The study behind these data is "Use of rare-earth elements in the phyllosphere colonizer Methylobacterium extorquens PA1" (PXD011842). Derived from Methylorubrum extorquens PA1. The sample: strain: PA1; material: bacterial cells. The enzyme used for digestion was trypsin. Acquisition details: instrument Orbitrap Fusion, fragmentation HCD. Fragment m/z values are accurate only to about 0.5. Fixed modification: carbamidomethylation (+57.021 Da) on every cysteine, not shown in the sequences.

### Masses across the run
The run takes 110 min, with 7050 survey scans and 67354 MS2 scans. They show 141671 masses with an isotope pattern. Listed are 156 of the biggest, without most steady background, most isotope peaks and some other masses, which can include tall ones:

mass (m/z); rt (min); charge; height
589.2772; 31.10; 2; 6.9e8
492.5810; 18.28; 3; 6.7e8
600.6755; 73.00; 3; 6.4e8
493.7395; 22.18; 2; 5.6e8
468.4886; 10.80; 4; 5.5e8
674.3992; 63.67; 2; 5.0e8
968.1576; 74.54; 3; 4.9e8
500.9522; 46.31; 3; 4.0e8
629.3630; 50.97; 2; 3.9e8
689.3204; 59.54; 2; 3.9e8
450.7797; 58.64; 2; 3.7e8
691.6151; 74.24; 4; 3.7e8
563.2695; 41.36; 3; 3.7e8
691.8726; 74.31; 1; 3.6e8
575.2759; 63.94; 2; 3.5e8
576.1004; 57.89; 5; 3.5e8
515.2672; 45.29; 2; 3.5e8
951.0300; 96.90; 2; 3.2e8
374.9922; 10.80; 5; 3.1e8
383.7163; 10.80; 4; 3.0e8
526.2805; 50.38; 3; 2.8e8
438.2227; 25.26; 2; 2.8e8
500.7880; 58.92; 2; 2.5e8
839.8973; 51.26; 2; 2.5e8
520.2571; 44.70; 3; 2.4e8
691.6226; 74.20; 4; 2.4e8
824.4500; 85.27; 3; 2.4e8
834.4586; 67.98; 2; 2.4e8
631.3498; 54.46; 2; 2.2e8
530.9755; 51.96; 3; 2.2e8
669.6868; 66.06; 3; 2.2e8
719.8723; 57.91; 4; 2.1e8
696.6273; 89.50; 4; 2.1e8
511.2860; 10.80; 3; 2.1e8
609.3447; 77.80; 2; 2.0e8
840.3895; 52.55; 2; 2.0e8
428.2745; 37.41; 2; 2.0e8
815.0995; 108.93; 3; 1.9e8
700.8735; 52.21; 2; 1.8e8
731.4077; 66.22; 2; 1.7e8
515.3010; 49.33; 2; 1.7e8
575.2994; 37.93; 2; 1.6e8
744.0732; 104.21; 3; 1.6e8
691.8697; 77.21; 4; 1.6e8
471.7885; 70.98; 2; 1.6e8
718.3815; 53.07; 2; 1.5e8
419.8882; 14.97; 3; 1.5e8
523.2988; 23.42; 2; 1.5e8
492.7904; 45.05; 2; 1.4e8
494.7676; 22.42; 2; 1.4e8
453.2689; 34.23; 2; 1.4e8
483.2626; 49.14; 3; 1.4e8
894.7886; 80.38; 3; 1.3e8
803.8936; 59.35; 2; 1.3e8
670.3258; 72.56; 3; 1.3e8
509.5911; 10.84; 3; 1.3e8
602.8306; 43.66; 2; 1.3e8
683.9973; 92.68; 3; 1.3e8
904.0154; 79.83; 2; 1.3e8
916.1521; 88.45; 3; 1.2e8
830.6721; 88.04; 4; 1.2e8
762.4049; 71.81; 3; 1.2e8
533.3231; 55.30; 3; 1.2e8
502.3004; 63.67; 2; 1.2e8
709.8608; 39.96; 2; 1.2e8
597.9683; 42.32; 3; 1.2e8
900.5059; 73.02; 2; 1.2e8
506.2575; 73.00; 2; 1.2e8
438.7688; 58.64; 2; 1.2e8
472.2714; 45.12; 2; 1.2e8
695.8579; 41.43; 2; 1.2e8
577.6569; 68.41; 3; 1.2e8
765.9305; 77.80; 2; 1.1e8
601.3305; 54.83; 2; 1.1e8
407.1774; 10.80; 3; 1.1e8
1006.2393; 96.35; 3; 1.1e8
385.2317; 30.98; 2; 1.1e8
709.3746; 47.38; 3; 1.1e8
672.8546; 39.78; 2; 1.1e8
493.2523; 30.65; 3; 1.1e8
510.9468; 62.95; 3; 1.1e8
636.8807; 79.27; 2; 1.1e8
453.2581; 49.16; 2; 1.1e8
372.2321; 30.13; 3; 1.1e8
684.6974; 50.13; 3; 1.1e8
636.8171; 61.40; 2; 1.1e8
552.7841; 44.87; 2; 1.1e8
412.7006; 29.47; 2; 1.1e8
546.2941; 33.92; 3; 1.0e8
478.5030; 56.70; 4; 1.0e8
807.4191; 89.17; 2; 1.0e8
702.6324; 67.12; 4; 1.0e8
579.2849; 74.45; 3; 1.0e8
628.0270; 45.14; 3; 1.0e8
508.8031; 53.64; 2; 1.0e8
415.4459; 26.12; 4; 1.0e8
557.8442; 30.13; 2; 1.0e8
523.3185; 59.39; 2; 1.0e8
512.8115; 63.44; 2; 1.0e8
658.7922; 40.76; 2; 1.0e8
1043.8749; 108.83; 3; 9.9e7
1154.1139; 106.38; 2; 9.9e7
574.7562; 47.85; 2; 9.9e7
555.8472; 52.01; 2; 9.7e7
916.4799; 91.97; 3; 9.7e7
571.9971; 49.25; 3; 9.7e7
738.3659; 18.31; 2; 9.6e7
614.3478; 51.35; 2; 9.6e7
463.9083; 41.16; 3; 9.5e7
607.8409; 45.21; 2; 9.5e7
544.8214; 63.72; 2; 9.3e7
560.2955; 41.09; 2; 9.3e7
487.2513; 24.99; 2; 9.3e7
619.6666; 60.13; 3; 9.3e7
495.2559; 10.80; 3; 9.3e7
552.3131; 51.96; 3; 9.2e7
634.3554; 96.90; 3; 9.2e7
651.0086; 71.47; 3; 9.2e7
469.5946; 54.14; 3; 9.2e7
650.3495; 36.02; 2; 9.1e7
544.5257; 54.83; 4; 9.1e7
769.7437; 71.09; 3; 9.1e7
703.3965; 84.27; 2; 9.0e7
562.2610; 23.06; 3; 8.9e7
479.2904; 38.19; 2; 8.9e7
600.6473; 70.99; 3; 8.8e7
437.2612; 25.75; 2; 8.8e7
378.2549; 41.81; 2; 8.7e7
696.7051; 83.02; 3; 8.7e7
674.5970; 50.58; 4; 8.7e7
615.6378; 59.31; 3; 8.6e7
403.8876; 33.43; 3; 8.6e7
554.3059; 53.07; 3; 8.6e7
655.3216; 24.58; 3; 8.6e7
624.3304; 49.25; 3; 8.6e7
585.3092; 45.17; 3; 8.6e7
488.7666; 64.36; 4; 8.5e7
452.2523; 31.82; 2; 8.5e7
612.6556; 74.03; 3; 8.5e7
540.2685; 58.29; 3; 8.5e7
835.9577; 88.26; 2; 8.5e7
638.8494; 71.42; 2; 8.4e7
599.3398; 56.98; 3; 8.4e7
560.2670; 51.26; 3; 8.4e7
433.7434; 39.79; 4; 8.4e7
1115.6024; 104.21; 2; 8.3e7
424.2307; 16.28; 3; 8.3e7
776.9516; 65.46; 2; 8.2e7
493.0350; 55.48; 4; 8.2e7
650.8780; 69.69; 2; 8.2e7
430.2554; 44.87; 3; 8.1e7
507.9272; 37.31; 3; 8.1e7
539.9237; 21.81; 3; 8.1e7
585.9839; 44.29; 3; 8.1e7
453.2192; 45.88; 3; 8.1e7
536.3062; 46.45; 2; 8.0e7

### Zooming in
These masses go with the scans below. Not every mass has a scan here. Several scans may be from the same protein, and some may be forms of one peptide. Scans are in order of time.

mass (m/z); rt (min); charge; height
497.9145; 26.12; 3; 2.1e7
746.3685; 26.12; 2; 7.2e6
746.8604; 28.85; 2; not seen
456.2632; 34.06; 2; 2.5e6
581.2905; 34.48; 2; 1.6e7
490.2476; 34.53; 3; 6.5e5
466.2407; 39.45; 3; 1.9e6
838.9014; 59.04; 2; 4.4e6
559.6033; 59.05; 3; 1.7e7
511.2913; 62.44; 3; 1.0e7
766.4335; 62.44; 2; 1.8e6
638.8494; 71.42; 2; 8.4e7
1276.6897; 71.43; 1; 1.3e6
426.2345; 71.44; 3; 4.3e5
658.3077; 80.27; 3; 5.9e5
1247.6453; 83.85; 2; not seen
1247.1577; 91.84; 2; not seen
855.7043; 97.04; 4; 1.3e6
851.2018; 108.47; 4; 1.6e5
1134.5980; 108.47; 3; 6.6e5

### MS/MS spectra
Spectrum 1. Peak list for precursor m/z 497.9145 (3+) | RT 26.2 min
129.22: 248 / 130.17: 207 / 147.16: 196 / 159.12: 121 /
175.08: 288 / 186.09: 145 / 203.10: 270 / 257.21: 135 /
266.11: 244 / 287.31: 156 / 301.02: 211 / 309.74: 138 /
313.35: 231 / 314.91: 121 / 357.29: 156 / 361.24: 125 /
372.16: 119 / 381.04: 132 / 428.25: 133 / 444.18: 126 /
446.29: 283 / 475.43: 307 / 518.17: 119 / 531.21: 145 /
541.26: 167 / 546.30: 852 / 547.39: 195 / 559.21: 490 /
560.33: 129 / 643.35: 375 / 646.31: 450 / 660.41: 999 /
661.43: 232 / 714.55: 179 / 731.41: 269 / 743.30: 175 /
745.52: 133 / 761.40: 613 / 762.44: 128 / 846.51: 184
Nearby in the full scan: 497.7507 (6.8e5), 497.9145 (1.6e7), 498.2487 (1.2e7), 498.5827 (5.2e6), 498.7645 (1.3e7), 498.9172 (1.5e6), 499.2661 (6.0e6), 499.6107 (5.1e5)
Top hit: DSKDLSDANANTLK
Estimated confidence: 0.99
Fragment matches:
129.22: 248 <unassigned> / 130.17: 207 <unassigned> / 147.16: 196 <y1> / 159.12: 121 <unassigned> /
175.08: 288 <a2> / 186.09: 145 <unassigned> / 203.10: 270 <b2> / 257.21: 135 <unassigned> /
266.11: 244 <unassigned> / 287.31: 156 <unassigned> / 301.02: 211 <unassigned> / 309.74: 138 <unassigned> /
313.35: 231 <unassigned> / 314.91: 121 <unassigned> / 357.29: 156 <unassigned> / 361.24: 125 <y3> /
372.16: 119 <b7-18(2+)> / 381.04: 132 <unassigned> / 428.25: 133 <b4-18> / 444.18: 126 <unassigned> /
446.29: 283 <b4> / 475.43: 307 <y4> / 518.17: 119 <unassigned> / 531.21: 145 <unassigned> /
541.26: 167 <b5-18> / 546.30: 852 <y5> / 547.39: 195 <y5 isotope> / 559.21: 490 <b5> /
560.33: 129 <b5 isotope> / 643.35: 375 <y6-17> / 646.31: 450 <b6> / 660.41: 999 <y6> /
661.43: 232 <y6 isotope> / 714.55: 179 <unassigned> / 731.41: 269 <y7> / 743.30: 175 <unassigned> /
745.52: 133 <unassigned> / 761.40: 613 <b7> / 762.44: 128 <b7 isotope> / 846.51: 184 <y8>

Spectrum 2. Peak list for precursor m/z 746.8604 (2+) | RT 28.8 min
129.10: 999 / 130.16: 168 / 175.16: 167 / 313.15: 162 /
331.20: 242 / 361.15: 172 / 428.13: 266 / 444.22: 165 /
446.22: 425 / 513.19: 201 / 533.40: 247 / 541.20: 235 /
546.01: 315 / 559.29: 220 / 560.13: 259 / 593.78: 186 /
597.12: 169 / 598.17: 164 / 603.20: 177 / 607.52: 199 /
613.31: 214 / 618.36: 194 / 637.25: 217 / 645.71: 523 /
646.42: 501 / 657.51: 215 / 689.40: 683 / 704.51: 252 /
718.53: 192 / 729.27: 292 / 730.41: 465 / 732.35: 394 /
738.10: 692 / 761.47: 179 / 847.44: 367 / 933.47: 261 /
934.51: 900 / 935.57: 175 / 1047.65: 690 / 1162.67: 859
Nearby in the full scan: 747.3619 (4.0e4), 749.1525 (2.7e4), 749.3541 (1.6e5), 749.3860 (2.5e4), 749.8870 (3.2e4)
Relative to scan 1, the neutral mass is about 0.98 Da heavier. The peaks in common include scan 1's b4, b5, b6, b7 and y3.
Top hit: DSKDLSDAN[Deamidated]ANTLK
Estimated confidence: 0.75
Next best: DSKDLSDANAN[Deamidated]TLK, 0.20
Fragment matches (top candidate):
129.10: 999 <y1-18> / 130.16: 168 <unassigned> / 175.16: 167 <a2> / 313.15: 162 <b3-18> /
331.20: 242 <b3> / 361.15: 172 <y3> / 428.13: 266 <b4-18> / 444.22: 165 <unassigned> /
446.22: 425 <b4> / 513.19: 201 <unassigned> / 533.40: 247 <unassigned> / 541.20: 235 <b5-18> /
546.01: 315 <unassigned> / 559.29: 220 <b5> / 560.13: 259 <unassigned> / 593.78: 186 <unassigned> /
597.12: 169 <unassigned> / 598.17: 164 <unassigned> / 603.20: 177 <unassigned> / 607.52: 199 <unassigned> /
613.31: 214 <unassigned> / 618.36: 194 <a6> / 637.25: 217 <unassigned> / 645.71: 523 <y12(2+)> /
646.42: 501 <b6> / 657.51: 215 <unassigned> / 689.40: 683 <y13(2+)> / 704.51: 252 <unassigned> /
718.53: 192 <unassigned> / 729.27: 292 <unassigned> / 730.41: 465 <unassigned> / 732.35: 394 <y7> /
738.10: 692 <prec-18(2+)> / 761.47: 179 <b7> / 847.44: 367 <y8> / 933.47: 261 <unassigned> /
934.51: 900 <y9> / 935.57: 175 <y9 isotope> / 1047.65: 690 <y10> / 1162.67: 859 <y11>

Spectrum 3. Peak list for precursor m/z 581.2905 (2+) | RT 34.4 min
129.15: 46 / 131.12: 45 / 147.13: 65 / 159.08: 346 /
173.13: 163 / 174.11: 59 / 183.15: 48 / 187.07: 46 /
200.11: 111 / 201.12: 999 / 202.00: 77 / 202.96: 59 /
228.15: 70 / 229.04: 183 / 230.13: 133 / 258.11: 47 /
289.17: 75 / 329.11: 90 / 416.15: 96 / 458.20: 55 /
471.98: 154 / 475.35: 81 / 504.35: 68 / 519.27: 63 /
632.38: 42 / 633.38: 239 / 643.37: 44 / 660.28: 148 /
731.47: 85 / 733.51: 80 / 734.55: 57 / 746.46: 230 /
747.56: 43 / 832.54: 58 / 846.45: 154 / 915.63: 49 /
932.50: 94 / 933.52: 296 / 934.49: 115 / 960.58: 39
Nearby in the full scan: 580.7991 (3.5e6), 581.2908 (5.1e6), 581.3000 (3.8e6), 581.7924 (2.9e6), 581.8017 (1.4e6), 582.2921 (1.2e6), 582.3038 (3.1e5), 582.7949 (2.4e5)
Relative to scan 1, the neutral mass is about 330.16 Da lighter. Shared peaks include that scan's y1, y4, y6, y7 and y8. Shifted by that mass: that scan's b5 to 229.04 (b2 here).
Top hit: DLSDANANTLK
Estimated confidence: 0.99
Fragment matches:
129.15: 46 <y1-18> / 131.12: 45 <unassigned> / 147.13: 65 <y1> / 159.08: 346 <unassigned> /
173.13: 163 <unassigned> / 174.11: 59 <unassigned> / 183.15: 48 <unassigned> / 187.07: 46 <unassigned> /
200.11: 111 <unassigned> / 201.12: 999 <a2> / 202.00: 77 <unassigned> / 202.96: 59 <unassigned> /
228.15: 70 <unassigned> / 229.04: 183 <b2> / 230.13: 133 <unassigned> / 258.11: 47 <unassigned> /
289.17: 75 <unassigned> / 329.11: 90 <unassigned> / 416.15: 96 <unassigned> / 458.20: 55 <unassigned> /
471.98: 154 <unassigned> / 475.35: 81 <y4> / 504.35: 68 <unassigned> / 519.27: 63 <unassigned> /
632.38: 42 <unassigned> / 633.38: 239 <unassigned> / 643.37: 44 <y6-17> / 660.28: 148 <y6> /
731.47: 85 <y7> / 733.51: 80 <unassigned> / 734.55: 57 <unassigned> / 746.46: 230 <unassigned> /
747.56: 43 <unassigned> / 832.54: 58 <unassigned> / 846.45: 154 <y8> / 915.63: 49 <unassigned> /
932.50: 94 <unassigned> / 933.52: 296 <y9> / 934.49: 115 <y9 isotope> / 960.58: 39 <unassigned>

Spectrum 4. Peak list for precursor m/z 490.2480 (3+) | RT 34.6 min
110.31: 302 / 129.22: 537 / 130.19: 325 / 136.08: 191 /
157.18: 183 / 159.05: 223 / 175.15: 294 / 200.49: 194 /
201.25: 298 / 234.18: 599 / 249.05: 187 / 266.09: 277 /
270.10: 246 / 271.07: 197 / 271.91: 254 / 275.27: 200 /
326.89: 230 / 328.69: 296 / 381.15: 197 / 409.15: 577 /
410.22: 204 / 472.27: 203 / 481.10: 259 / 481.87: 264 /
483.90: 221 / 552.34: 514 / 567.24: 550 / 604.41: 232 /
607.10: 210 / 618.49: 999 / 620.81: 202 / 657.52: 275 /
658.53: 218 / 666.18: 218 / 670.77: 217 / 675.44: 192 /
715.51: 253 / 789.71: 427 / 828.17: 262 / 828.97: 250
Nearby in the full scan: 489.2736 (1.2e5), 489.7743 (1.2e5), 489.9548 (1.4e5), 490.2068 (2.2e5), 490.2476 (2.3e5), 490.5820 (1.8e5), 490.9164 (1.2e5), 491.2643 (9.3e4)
Top hit: HQDWLNAVRDSK
Estimated confidence: 0.99
Fragment matches:
110.31: 302 <unassigned> / 129.22: 537 <y1-18> / 130.19: 325 <unassigned> / 136.08: 191 <unassigned> /
157.18: 183 <unassigned> / 159.05: 223 <immonium W> / 175.15: 294 <y3(2+)> / 200.49: 194 <unassigned> /
201.25: 298 <unassigned> / 234.18: 599 <y2> / 249.05: 187 <unassigned> / 266.09: 277 <b2> /
270.10: 246 <unassigned> / 271.07: 197 <unassigned> / 271.91: 254 <unassigned> / 275.27: 200 <unassigned> /
326.89: 230 <unassigned> / 328.69: 296 <unassigned> / 381.15: 197 <b3> / 409.15: 577 <unassigned> /
410.22: 204 <unassigned> / 472.27: 203 <unassigned> / 481.10: 259 <unassigned> / 481.87: 264 <unassigned> /
483.90: 221 <unassigned> / 552.34: 514 <unassigned> / 567.24: 550 <b4> / 604.41: 232 <y5> /
607.10: 210 <unassigned> / 618.49: 999 <b10(2+)> / 620.81: 202 <unassigned> / 657.52: 275 <unassigned> /
658.53: 218 <unassigned> / 666.18: 218 <unassigned> / 670.77: 217 <unassigned> / 675.44: 192 <y6> /
715.51: 253 <unassigned> / 789.71: 427 <unassigned> / 828.17: 262 <unassigned> / 828.97: 250 <unassigned>

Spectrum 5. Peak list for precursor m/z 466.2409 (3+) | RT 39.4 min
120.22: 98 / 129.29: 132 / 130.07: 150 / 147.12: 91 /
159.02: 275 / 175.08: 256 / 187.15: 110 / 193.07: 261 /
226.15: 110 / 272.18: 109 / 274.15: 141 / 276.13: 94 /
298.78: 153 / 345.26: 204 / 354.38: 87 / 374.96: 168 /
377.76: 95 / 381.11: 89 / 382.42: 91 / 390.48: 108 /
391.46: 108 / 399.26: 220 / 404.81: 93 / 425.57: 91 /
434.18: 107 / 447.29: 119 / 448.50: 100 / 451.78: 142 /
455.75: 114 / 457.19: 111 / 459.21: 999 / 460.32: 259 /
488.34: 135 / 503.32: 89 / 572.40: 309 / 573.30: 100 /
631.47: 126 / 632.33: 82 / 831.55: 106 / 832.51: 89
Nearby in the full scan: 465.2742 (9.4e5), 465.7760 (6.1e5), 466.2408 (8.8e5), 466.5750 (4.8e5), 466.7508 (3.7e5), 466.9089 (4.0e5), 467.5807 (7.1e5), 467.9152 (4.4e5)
Top hit: [Carbamyl]-SKHQDWLNAVR
Estimated confidence: 0.40
Next best: SK[Carbamyl]HQDWLNAVR, 0.15
Fragment matches (top candidate):
120.22: 98 <unassigned> / 129.29: 132 <unassigned> / 130.07: 150 <b2(2+)> / 147.12: 91 <unassigned> /
159.02: 275 <immonium W> / 175.08: 256 <y1> / 187.15: 110 <unassigned> / 193.07: 261 <unassigned> /
226.15: 110 <unassigned> / 272.18: 109 <unassigned> / 274.15: 141 <y2> / 276.13: 94 <unassigned> /
298.78: 153 <unassigned> / 345.26: 204 <y3> / 354.38: 87 <unassigned> / 374.96: 168 <unassigned> /
377.76: 95 <unassigned> / 381.11: 89 <unassigned> / 382.42: 91 <unassigned> / 390.48: 108 <unassigned> /
391.46: 108 <unassigned> / 399.26: 220 <unassigned> / 404.81: 93 <unassigned> / 425.57: 91 <unassigned> /
434.18: 107 <unassigned> / 447.29: 119 <unassigned> / 448.50: 100 <unassigned> / 451.78: 142 <unassigned> /
455.75: 114 <unassigned> / 457.19: 111 <unassigned> / 459.21: 999 <y4> / 460.32: 259 <y4 isotope> /
488.34: 135 <unassigned> / 503.32: 89 <unassigned> / 572.40: 309 <y5> / 573.30: 100 <y5 isotope> /
631.47: 126 <unassigned> / 632.33: 82 <unassigned> / 831.55: 106 <unassigned> / 832.51: 89 <unassigned>

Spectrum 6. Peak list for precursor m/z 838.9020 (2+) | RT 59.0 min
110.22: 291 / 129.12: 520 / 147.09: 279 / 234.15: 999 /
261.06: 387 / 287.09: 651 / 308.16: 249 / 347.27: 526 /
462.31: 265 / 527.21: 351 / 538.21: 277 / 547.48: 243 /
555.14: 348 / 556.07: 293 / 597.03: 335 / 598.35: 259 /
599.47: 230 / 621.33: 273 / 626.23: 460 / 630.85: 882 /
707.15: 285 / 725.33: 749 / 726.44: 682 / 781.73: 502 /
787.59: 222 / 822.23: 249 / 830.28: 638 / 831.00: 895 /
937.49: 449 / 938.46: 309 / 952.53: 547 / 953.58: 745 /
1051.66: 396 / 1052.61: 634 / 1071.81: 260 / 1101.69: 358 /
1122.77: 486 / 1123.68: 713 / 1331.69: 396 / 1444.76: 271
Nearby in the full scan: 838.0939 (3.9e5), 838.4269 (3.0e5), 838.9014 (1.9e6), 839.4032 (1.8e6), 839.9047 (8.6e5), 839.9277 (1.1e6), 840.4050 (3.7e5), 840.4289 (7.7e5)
Top hit: DNGMHAVIVYDDLSK
Estimated confidence: 0.99
Fragment matches:
110.22: 291 <immonium H> / 129.12: 520 <y1-18> / 147.09: 279 <y1> / 234.15: 999 <y2> /
261.06: 387 <unassigned> / 287.09: 651 <b3> / 308.16: 249 <unassigned> / 347.27: 526 <y3> /
462.31: 265 <y4> / 527.21: 351 <a5> / 538.21: 277 <b5-17> / 547.48: 243 <unassigned> /
555.14: 348 <b5> / 556.07: 293 <unassigned> / 597.03: 335 <unassigned> / 598.35: 259 <a6> /
599.47: 230 <unassigned> / 621.33: 273 <y11-18(2+)> / 626.23: 460 <b6> / 630.85: 882 <unassigned> /
707.15: 285 <unassigned> / 725.33: 749 <b7> / 726.44: 682 <unassigned> / 781.73: 502 <y14(2+)> /
787.59: 222 <unassigned> / 822.23: 249 <unassigned> / 830.28: 638 <prec-18(2+)> / 831.00: 895 <unassigned> /
937.49: 449 <b9> / 938.46: 309 <b9 isotope> / 952.53: 547 <y8> / 953.58: 745 <unassigned> /
1051.66: 396 <y9> / 1052.61: 634 <unassigned> / 1071.81: 260 <unassigned> / 1101.69: 358 <unassigned> /
1122.77: 486 <y10> / 1123.68: 713 <unassigned> / 1331.69: 396 <unassigned> / 1444.76: 271 <unassigned>

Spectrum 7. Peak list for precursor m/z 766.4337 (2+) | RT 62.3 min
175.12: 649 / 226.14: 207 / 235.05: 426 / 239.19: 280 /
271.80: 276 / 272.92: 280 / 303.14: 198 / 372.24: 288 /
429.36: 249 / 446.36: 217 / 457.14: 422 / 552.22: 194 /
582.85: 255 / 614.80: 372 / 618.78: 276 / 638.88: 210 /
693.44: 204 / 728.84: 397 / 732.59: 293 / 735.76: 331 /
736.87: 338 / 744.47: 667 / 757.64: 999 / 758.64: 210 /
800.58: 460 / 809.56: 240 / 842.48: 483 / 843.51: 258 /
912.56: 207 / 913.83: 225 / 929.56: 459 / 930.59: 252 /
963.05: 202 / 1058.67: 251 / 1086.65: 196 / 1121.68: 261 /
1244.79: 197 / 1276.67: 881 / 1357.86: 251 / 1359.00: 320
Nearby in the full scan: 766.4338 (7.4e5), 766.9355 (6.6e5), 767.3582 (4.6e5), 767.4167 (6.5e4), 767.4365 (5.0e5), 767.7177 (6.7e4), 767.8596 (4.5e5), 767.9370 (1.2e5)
Top hit: VRAFEEQLLGTLR
Estimated confidence: 0.99
Fragment matches:
175.12: 649 <y1> / 226.14: 207 <unassigned> / 235.05: 426 <unassigned> / 239.19: 280 <b2-17> /
271.80: 276 <unassigned> / 272.92: 280 <unassigned> / 303.14: 198 <unassigned> / 372.24: 288 <y3-17> /
429.36: 249 <y4-17> / 446.36: 217 <y4> / 457.14: 422 <unassigned> / 552.22: 194 <unassigned> /
582.85: 255 <unassigned> / 614.80: 372 <unassigned> / 618.78: 276 <unassigned> / 638.88: 210 <y11(2+)> /
693.44: 204 <unassigned> / 728.84: 397 <unassigned> / 732.59: 293 <b6> / 735.76: 331 <unassigned> /
736.87: 338 <unassigned> / 744.47: 667 <unassigned> / 757.64: 999 <prec-18(2+)> / 758.64: 210 <unassigned> /
800.58: 460 <y7> / 809.56: 240 <unassigned> / 842.48: 483 <b7-18> / 843.51: 258 <unassigned> /
912.56: 207 <y8-17> / 913.83: 225 <unassigned> / 929.56: 459 <y8> / 930.59: 252 <y8 isotope> /
963.05: 202 <unassigned> / 1058.67: 251 <y9> / 1086.65: 196 <b9> / 1121.68: 261 <unassigned> /
1244.79: 197 <b11> / 1276.67: 881 <y11> / 1357.86: 251 <b12> / 1359.00: 320 <unassigned>

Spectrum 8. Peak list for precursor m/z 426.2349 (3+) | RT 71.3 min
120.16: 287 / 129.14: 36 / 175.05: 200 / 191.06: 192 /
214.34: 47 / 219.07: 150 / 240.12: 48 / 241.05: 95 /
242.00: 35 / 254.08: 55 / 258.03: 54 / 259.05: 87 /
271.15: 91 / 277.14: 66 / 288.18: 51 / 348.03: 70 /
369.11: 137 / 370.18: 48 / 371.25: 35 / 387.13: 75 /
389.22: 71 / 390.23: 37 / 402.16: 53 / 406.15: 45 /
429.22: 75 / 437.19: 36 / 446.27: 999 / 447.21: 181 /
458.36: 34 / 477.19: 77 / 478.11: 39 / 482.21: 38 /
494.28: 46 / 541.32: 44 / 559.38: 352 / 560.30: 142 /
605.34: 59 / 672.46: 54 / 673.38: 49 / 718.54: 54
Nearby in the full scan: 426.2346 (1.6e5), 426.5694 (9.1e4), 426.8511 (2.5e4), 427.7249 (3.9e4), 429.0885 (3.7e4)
Compared with scan 7, the neutral mass is about 255.17 Da lighter. Recurring here: that scan's y1 and y4. Moved by the same mass: scan 7's b6 to 477.19 (b4 here).
Top hit: AFEEQLLGTLR
Estimated confidence: 0.99
Fragment matches:
120.16: 287 <immonium F> / 129.14: 36 <unassigned> / 175.05: 200 <y1> / 191.06: 192 <a2> /
214.34: 47 <unassigned> / 219.07: 150 <b2> / 240.12: 48 <unassigned> / 241.05: 95 <unassigned> /
242.00: 35 <unassigned> / 254.08: 55 <unassigned> / 258.03: 54 <unassigned> / 259.05: 87 <unassigned> /
271.15: 91 <y2-17 or y5-18(2+)> / 277.14: 66 <unassigned> / 288.18: 51 <y2> / 348.03: 70 <unassigned> /
369.11: 137 <unassigned> / 370.18: 48 <unassigned> / 371.25: 35 <unassigned> / 387.13: 75 <unassigned> /
389.22: 71 <y3> / 390.23: 37 <unassigned> / 402.16: 53 <unassigned> / 406.15: 45 <unassigned> /
429.22: 75 <y4-17> / 437.19: 36 <unassigned> / 446.27: 999 <y4> / 447.21: 181 <y4 isotope> /
458.36: 34 <unassigned> / 477.19: 77 <b4> / 478.11: 39 <unassigned> / 482.21: 38 <unassigned> /
494.28: 46 <unassigned> / 541.32: 44 <y5-18> / 559.38: 352 <y5> / 560.30: 142 <y5 isotope> /
605.34: 59 <b5> / 672.46: 54 <y6> / 673.38: 49 <unassigned> / 718.54: 54 <unassigned>

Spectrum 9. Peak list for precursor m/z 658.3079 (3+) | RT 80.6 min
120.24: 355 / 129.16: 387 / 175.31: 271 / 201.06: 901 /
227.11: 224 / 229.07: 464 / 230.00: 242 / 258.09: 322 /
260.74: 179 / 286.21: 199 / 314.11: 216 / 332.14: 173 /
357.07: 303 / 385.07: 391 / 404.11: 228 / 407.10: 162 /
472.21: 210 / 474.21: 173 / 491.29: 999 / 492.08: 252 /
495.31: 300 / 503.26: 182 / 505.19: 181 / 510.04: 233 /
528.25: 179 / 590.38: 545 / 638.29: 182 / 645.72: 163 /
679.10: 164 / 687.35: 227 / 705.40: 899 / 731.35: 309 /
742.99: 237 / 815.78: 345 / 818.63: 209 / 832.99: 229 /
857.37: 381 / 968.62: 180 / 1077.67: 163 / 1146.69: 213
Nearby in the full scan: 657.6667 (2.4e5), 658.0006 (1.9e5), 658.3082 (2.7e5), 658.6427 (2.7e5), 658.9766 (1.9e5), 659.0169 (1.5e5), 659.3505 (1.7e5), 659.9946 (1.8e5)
Top hit: EMAAFAQFGSDLDVSTQR
Estimated confidence: 0.99
Fragment matches:
120.24: 355 <immonium F> / 129.16: 387 <unassigned> / 175.31: 271 <y1> / 201.06: 901 <unassigned> /
227.11: 224 <unassigned> / 229.07: 464 <unassigned> / 230.00: 242 <unassigned> / 258.09: 322 <unassigned> /
260.74: 179 <unassigned> / 286.21: 199 <y2-17> / 314.11: 216 <b3-18> / 332.14: 173 <b3> /
357.07: 303 <unassigned> / 385.07: 391 <unassigned> / 404.11: 228 <unassigned> / 407.10: 162 <unassigned> /
472.21: 210 <unassigned> / 474.21: 173 <y4-17> / 491.29: 999 <y4> / 492.08: 252 <unassigned> /
495.31: 300 <unassigned> / 503.26: 182 <unassigned> / 505.19: 181 <unassigned> / 510.04: 233 <unassigned> /
528.25: 179 <unassigned> / 590.38: 545 <y5> / 638.29: 182 <unassigned> / 645.72: 163 <unassigned> /
679.10: 164 <unassigned> / 687.35: 227 <y6-18> / 705.40: 899 <y6> / 731.35: 309 <b7-18> /
742.99: 237 <unassigned> / 815.78: 345 <unassigned> / 818.63: 209 <y7> / 832.99: 229 <unassigned> /
857.37: 381 <y16(2+)> / 968.62: 180 <unassigned> / 1077.67: 163 <y10> / 1146.69: 213 <unassigned>

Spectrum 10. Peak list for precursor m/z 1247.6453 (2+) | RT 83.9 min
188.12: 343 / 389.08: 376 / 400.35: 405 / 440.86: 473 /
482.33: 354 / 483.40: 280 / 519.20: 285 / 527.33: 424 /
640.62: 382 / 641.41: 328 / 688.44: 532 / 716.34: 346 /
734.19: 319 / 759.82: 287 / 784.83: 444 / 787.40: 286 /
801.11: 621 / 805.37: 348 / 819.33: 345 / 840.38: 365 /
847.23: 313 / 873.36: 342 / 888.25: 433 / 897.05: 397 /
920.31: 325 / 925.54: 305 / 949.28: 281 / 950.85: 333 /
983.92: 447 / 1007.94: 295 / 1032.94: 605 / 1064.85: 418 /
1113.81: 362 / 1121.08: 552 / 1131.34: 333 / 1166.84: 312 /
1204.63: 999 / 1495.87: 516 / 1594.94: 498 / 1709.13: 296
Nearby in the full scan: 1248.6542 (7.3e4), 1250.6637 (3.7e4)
Top hit: MEEQVAVIYAGVN[Deamidated]GYLDKLPVGK
Estimated confidence: 0.45
Fragment matches:
188.12: 343 <unassigned> / 389.08: 376 <unassigned> / 400.35: 405 <y4> / 440.86: 473 <unassigned> /
482.33: 354 <unassigned> / 483.40: 280 <unassigned> / 519.20: 285 <unassigned> / 527.33: 424 <unassigned> /
640.62: 382 <unassigned> / 641.41: 328 <unassigned> / 688.44: 532 <b6> / 716.34: 346 <y14(2+)> /
734.19: 319 <unassigned> / 759.82: 287 <unassigned> / 784.83: 444 <unassigned> / 787.40: 286 <b7> /
801.11: 621 <unassigned> / 805.37: 348 <unassigned> / 819.33: 345 <unassigned> / 840.38: 365 <unassigned> /
847.23: 313 <unassigned> / 873.36: 342 <unassigned> / 888.25: 433 <unassigned> / 897.05: 397 <unassigned> /
920.31: 325 <unassigned> / 925.54: 305 <unassigned> / 949.28: 281 <unassigned> / 950.85: 333 <unassigned> /
983.92: 447 <unassigned> / 1007.94: 295 <unassigned> / 1032.94: 605 <y9> / 1064.85: 418 <unassigned> /
1113.81: 362 <unassigned> / 1121.08: 552 <unassigned> / 1131.34: 333 <unassigned> / 1166.84: 312 <unassigned> /
1204.63: 999 <y11> / 1495.87: 516 <unassigned> / 1594.94: 498 <y15> / 1709.13: 296 <unassigned>

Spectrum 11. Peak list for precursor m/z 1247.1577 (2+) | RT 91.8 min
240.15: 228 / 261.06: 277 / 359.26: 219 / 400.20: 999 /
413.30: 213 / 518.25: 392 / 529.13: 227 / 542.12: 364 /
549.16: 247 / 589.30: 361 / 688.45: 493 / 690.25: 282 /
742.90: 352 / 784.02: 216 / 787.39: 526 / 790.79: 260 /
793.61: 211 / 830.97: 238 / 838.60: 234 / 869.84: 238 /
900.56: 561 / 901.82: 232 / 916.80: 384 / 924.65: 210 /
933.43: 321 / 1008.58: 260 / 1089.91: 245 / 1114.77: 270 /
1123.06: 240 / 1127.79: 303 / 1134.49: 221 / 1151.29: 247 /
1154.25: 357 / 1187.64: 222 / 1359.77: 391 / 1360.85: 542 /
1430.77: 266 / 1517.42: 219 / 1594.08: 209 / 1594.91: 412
Top hit: MEEQVAVIYAGVNGYLDKLPVGK
Estimated confidence: 0.90
Fragment matches:
240.15: 228 <unassigned> / 261.06: 277 <b2> / 359.26: 219 <unassigned> / 400.20: 999 <y4> /
413.30: 213 <unassigned> / 518.25: 392 <b4> / 529.13: 227 <unassigned> / 542.12: 364 <unassigned> /
549.16: 247 <unassigned> / 589.30: 361 <a5> / 688.45: 493 <b6> / 690.25: 282 <unassigned> /
742.90: 352 <unassigned> / 784.02: 216 <unassigned> / 787.39: 526 <b7> / 790.79: 260 <unassigned> /
793.61: 211 <unassigned> / 830.97: 238 <unassigned> / 838.60: 234 <unassigned> / 869.84: 238 <y8> /
900.56: 561 <b8> / 901.82: 232 <unassigned> / 916.80: 384 <unassigned> / 924.65: 210 <unassigned> /
933.43: 321 <unassigned> / 1008.58: 260 <unassigned> / 1089.91: 245 <y10> / 1114.77: 270 <unassigned> /
1123.06: 240 <unassigned> / 1127.79: 303 <unassigned> / 1134.49: 221 <b10> / 1151.29: 247 <unassigned> /
1154.25: 357 <unassigned> / 1187.64: 222 <unassigned> / 1359.77: 391 <y13> / 1360.85: 542 <unassigned> /
1430.77: 266 <y14> / 1517.42: 219 <unassigned> / 1594.08: 209 <y15> / 1594.91: 412 <unassigned>

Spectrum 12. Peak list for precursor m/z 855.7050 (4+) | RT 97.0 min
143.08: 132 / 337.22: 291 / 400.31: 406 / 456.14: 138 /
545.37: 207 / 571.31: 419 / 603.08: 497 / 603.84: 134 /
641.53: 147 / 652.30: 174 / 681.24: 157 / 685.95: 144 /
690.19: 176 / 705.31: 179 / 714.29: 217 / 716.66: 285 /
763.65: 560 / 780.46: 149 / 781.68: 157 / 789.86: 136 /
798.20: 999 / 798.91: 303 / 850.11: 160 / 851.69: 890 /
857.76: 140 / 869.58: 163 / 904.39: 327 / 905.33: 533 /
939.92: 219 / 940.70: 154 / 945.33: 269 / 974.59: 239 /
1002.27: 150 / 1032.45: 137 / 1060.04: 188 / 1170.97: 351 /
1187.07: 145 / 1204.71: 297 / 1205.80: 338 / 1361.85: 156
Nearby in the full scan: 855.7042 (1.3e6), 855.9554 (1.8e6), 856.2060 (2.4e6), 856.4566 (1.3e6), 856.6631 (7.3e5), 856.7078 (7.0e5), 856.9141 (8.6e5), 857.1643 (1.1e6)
Top hit: QPQFSPLKMEEQVAVIYAGVN[Deamidated]GYLDKLPVGK
Estimated confidence: 0.90
Fragment matches:
143.08: 132 <unassigned> / 337.22: 291 <b3-17> / 400.31: 406 <y4> / 456.14: 138 <unassigned> /
545.37: 207 <y10(2+)> / 571.31: 419 <b5-17> / 603.08: 497 <y17(3+) or y11(2+)> / 603.84: 134 <unassigned> /
641.53: 147 <y6> / 652.30: 174 <unassigned> / 681.24: 157 <y13(2+)> / 685.95: 144 <unassigned> /
690.19: 176 <unassigned> / 705.31: 179 <unassigned> / 714.29: 217 <unassigned> / 716.66: 285 <y14(2+)> /
763.65: 560 <unassigned> / 780.46: 149 <b7-18> / 781.68: 157 <unassigned> / 789.86: 136 <unassigned> /
798.20: 999 <y15(2+)> / 798.91: 303 <unassigned> / 850.11: 160 <unassigned> / 851.69: 890 <unassigned> /
857.76: 140 <unassigned> / 869.58: 163 <y8> / 904.39: 327 <y17(2+)> / 905.33: 533 <unassigned> /
939.92: 219 <y18(2+)> / 940.70: 154 <unassigned> / 945.33: 269 <unassigned> / 974.59: 239 <unassigned> /
1002.27: 150 <unassigned> / 1032.45: 137 <unassigned> / 1060.04: 188 <unassigned> / 1170.97: 351 <unassigned> /
1187.07: 145 <unassigned> / 1204.71: 297 <y11> / 1205.80: 338 <unassigned> / 1361.85: 156 <unassigned>

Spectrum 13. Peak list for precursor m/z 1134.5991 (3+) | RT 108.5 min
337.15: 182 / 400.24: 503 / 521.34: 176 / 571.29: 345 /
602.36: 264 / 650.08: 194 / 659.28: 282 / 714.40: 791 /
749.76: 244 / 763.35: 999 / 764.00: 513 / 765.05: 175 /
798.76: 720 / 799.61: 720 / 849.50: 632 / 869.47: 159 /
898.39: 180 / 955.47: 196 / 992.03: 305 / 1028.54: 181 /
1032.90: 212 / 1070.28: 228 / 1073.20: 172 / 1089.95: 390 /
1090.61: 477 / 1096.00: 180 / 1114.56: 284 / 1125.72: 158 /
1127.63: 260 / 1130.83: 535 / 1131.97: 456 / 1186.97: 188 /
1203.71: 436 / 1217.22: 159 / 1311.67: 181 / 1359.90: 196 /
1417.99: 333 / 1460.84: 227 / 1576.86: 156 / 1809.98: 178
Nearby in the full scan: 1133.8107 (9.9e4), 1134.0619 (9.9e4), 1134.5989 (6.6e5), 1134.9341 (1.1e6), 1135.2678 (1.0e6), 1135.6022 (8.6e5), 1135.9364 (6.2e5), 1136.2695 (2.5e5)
Compared with scan 11, the neutral mass is about 908.47 Da heavier. Shared peaks include that scan's y4, y8, y10 and y13.
Top hit: [Gln->pyro-Glu]-QPQFSPLKMEEQVAVIYAGVNGYLDKLPVGK
Estimated confidence: 0.90
Fragment matches:
337.15: 182 <b3> / 400.24: 503 <y4> / 521.34: 176 <unassigned> / 571.29: 345 <b5> /
602.36: 264 <y11(2+)> / 650.08: 194 <b11(2+)> / 659.28: 282 <unassigned> / 714.40: 791 <unassigned> /
749.76: 244 <unassigned> / 763.35: 999 <b13(2+) or b7-18> / 764.00: 513 <unassigned> / 765.05: 175 <unassigned> /
798.76: 720 <b14(2+)> / 799.61: 720 <unassigned> / 849.50: 632 <unassigned> / 869.47: 159 <y8> /
898.39: 180 <unassigned> / 955.47: 196 <unassigned> / 992.03: 305 <unassigned> / 1028.54: 181 <unassigned> /
1032.90: 212 <y9> / 1070.28: 228 <unassigned> / 1073.20: 172 <unassigned> / 1089.95: 390 <y10> /
1090.61: 477 <unassigned> / 1096.00: 180 <unassigned> / 1114.56: 284 <unassigned> / 1125.72: 158 <unassigned> /
1127.63: 260 <unassigned> / 1130.83: 535 <unassigned> / 1131.97: 456 <unassigned> / 1186.97: 188 <unassigned> /
1203.71: 436 <y11> / 1217.22: 159 <unassigned> / 1311.67: 181 <y24(2+)> / 1359.90: 196 <y13> /
1417.99: 333 <unassigned> / 1460.84: 227 <unassigned> / 1576.86: 156 <y15-17> / 1809.98: 178 <unassigned>

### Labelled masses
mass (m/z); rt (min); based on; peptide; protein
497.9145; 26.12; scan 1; DSKDLSDANANTLK; atpA
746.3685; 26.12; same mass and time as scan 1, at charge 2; DSKDLSDANANTLK; atpA
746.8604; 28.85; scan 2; DSKDLSDAN[Deamidated]ANTLK (site uncertain); atpA
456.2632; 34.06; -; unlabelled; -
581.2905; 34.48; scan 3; DLSDANANTLK; atpA
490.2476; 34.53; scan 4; HQDWLNAVRDSK; atpA
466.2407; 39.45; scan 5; [Carbamyl]-SKHQDWLNAVR (only a guess); atpA, if the peptide is right
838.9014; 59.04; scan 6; DNGMHAVIVYDDLSK; atpA
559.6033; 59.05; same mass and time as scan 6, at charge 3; DNGMHAVIVYDDLSK; atpA
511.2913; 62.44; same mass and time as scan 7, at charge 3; VRAFEEQLLGTLR; atpA
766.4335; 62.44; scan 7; VRAFEEQLLGTLR; atpA
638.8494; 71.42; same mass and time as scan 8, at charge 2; AFEEQLLGTLR; atpA
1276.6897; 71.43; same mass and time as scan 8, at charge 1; AFEEQLLGTLR; atpA
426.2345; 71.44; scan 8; AFEEQLLGTLR; atpA
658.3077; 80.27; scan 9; EMAAFAQFGSDLDVSTQR; atpA
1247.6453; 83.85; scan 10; MEEQVAVIYAGVN[Deamidated]GYLDKLPVGK (only a guess); atpA, if the peptide is right
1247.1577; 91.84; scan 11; MEEQVAVIYAGVNGYLDKLPVGK; atpA
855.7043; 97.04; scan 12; QPQFSPLKMEEQVAVIYAGVN[Deamidated]GYLDKLPVGK; atpA
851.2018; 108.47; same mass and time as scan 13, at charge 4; [Gln->pyro-Glu]-QPQFSPLKMEEQVAVIYAGVNGYLDKLPVGK; atpA
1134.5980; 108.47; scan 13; [Gln->pyro-Glu]-QPQFSPLKMEEQVAVIYAGVNGYLDKLPVGK; atpA

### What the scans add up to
- Scans 1, 2, 3, 4, 6, 7, 8, 9, 11, 12 and 13: 9 peptides of ATP synthase subunit alpha (atpA, A9W2R3, Methylorubrum extorquens). These scans cover residues 259-273, 399-416, 430-473 and 476-498 of its 509 residues. Scans 5 and 10 may belong here too.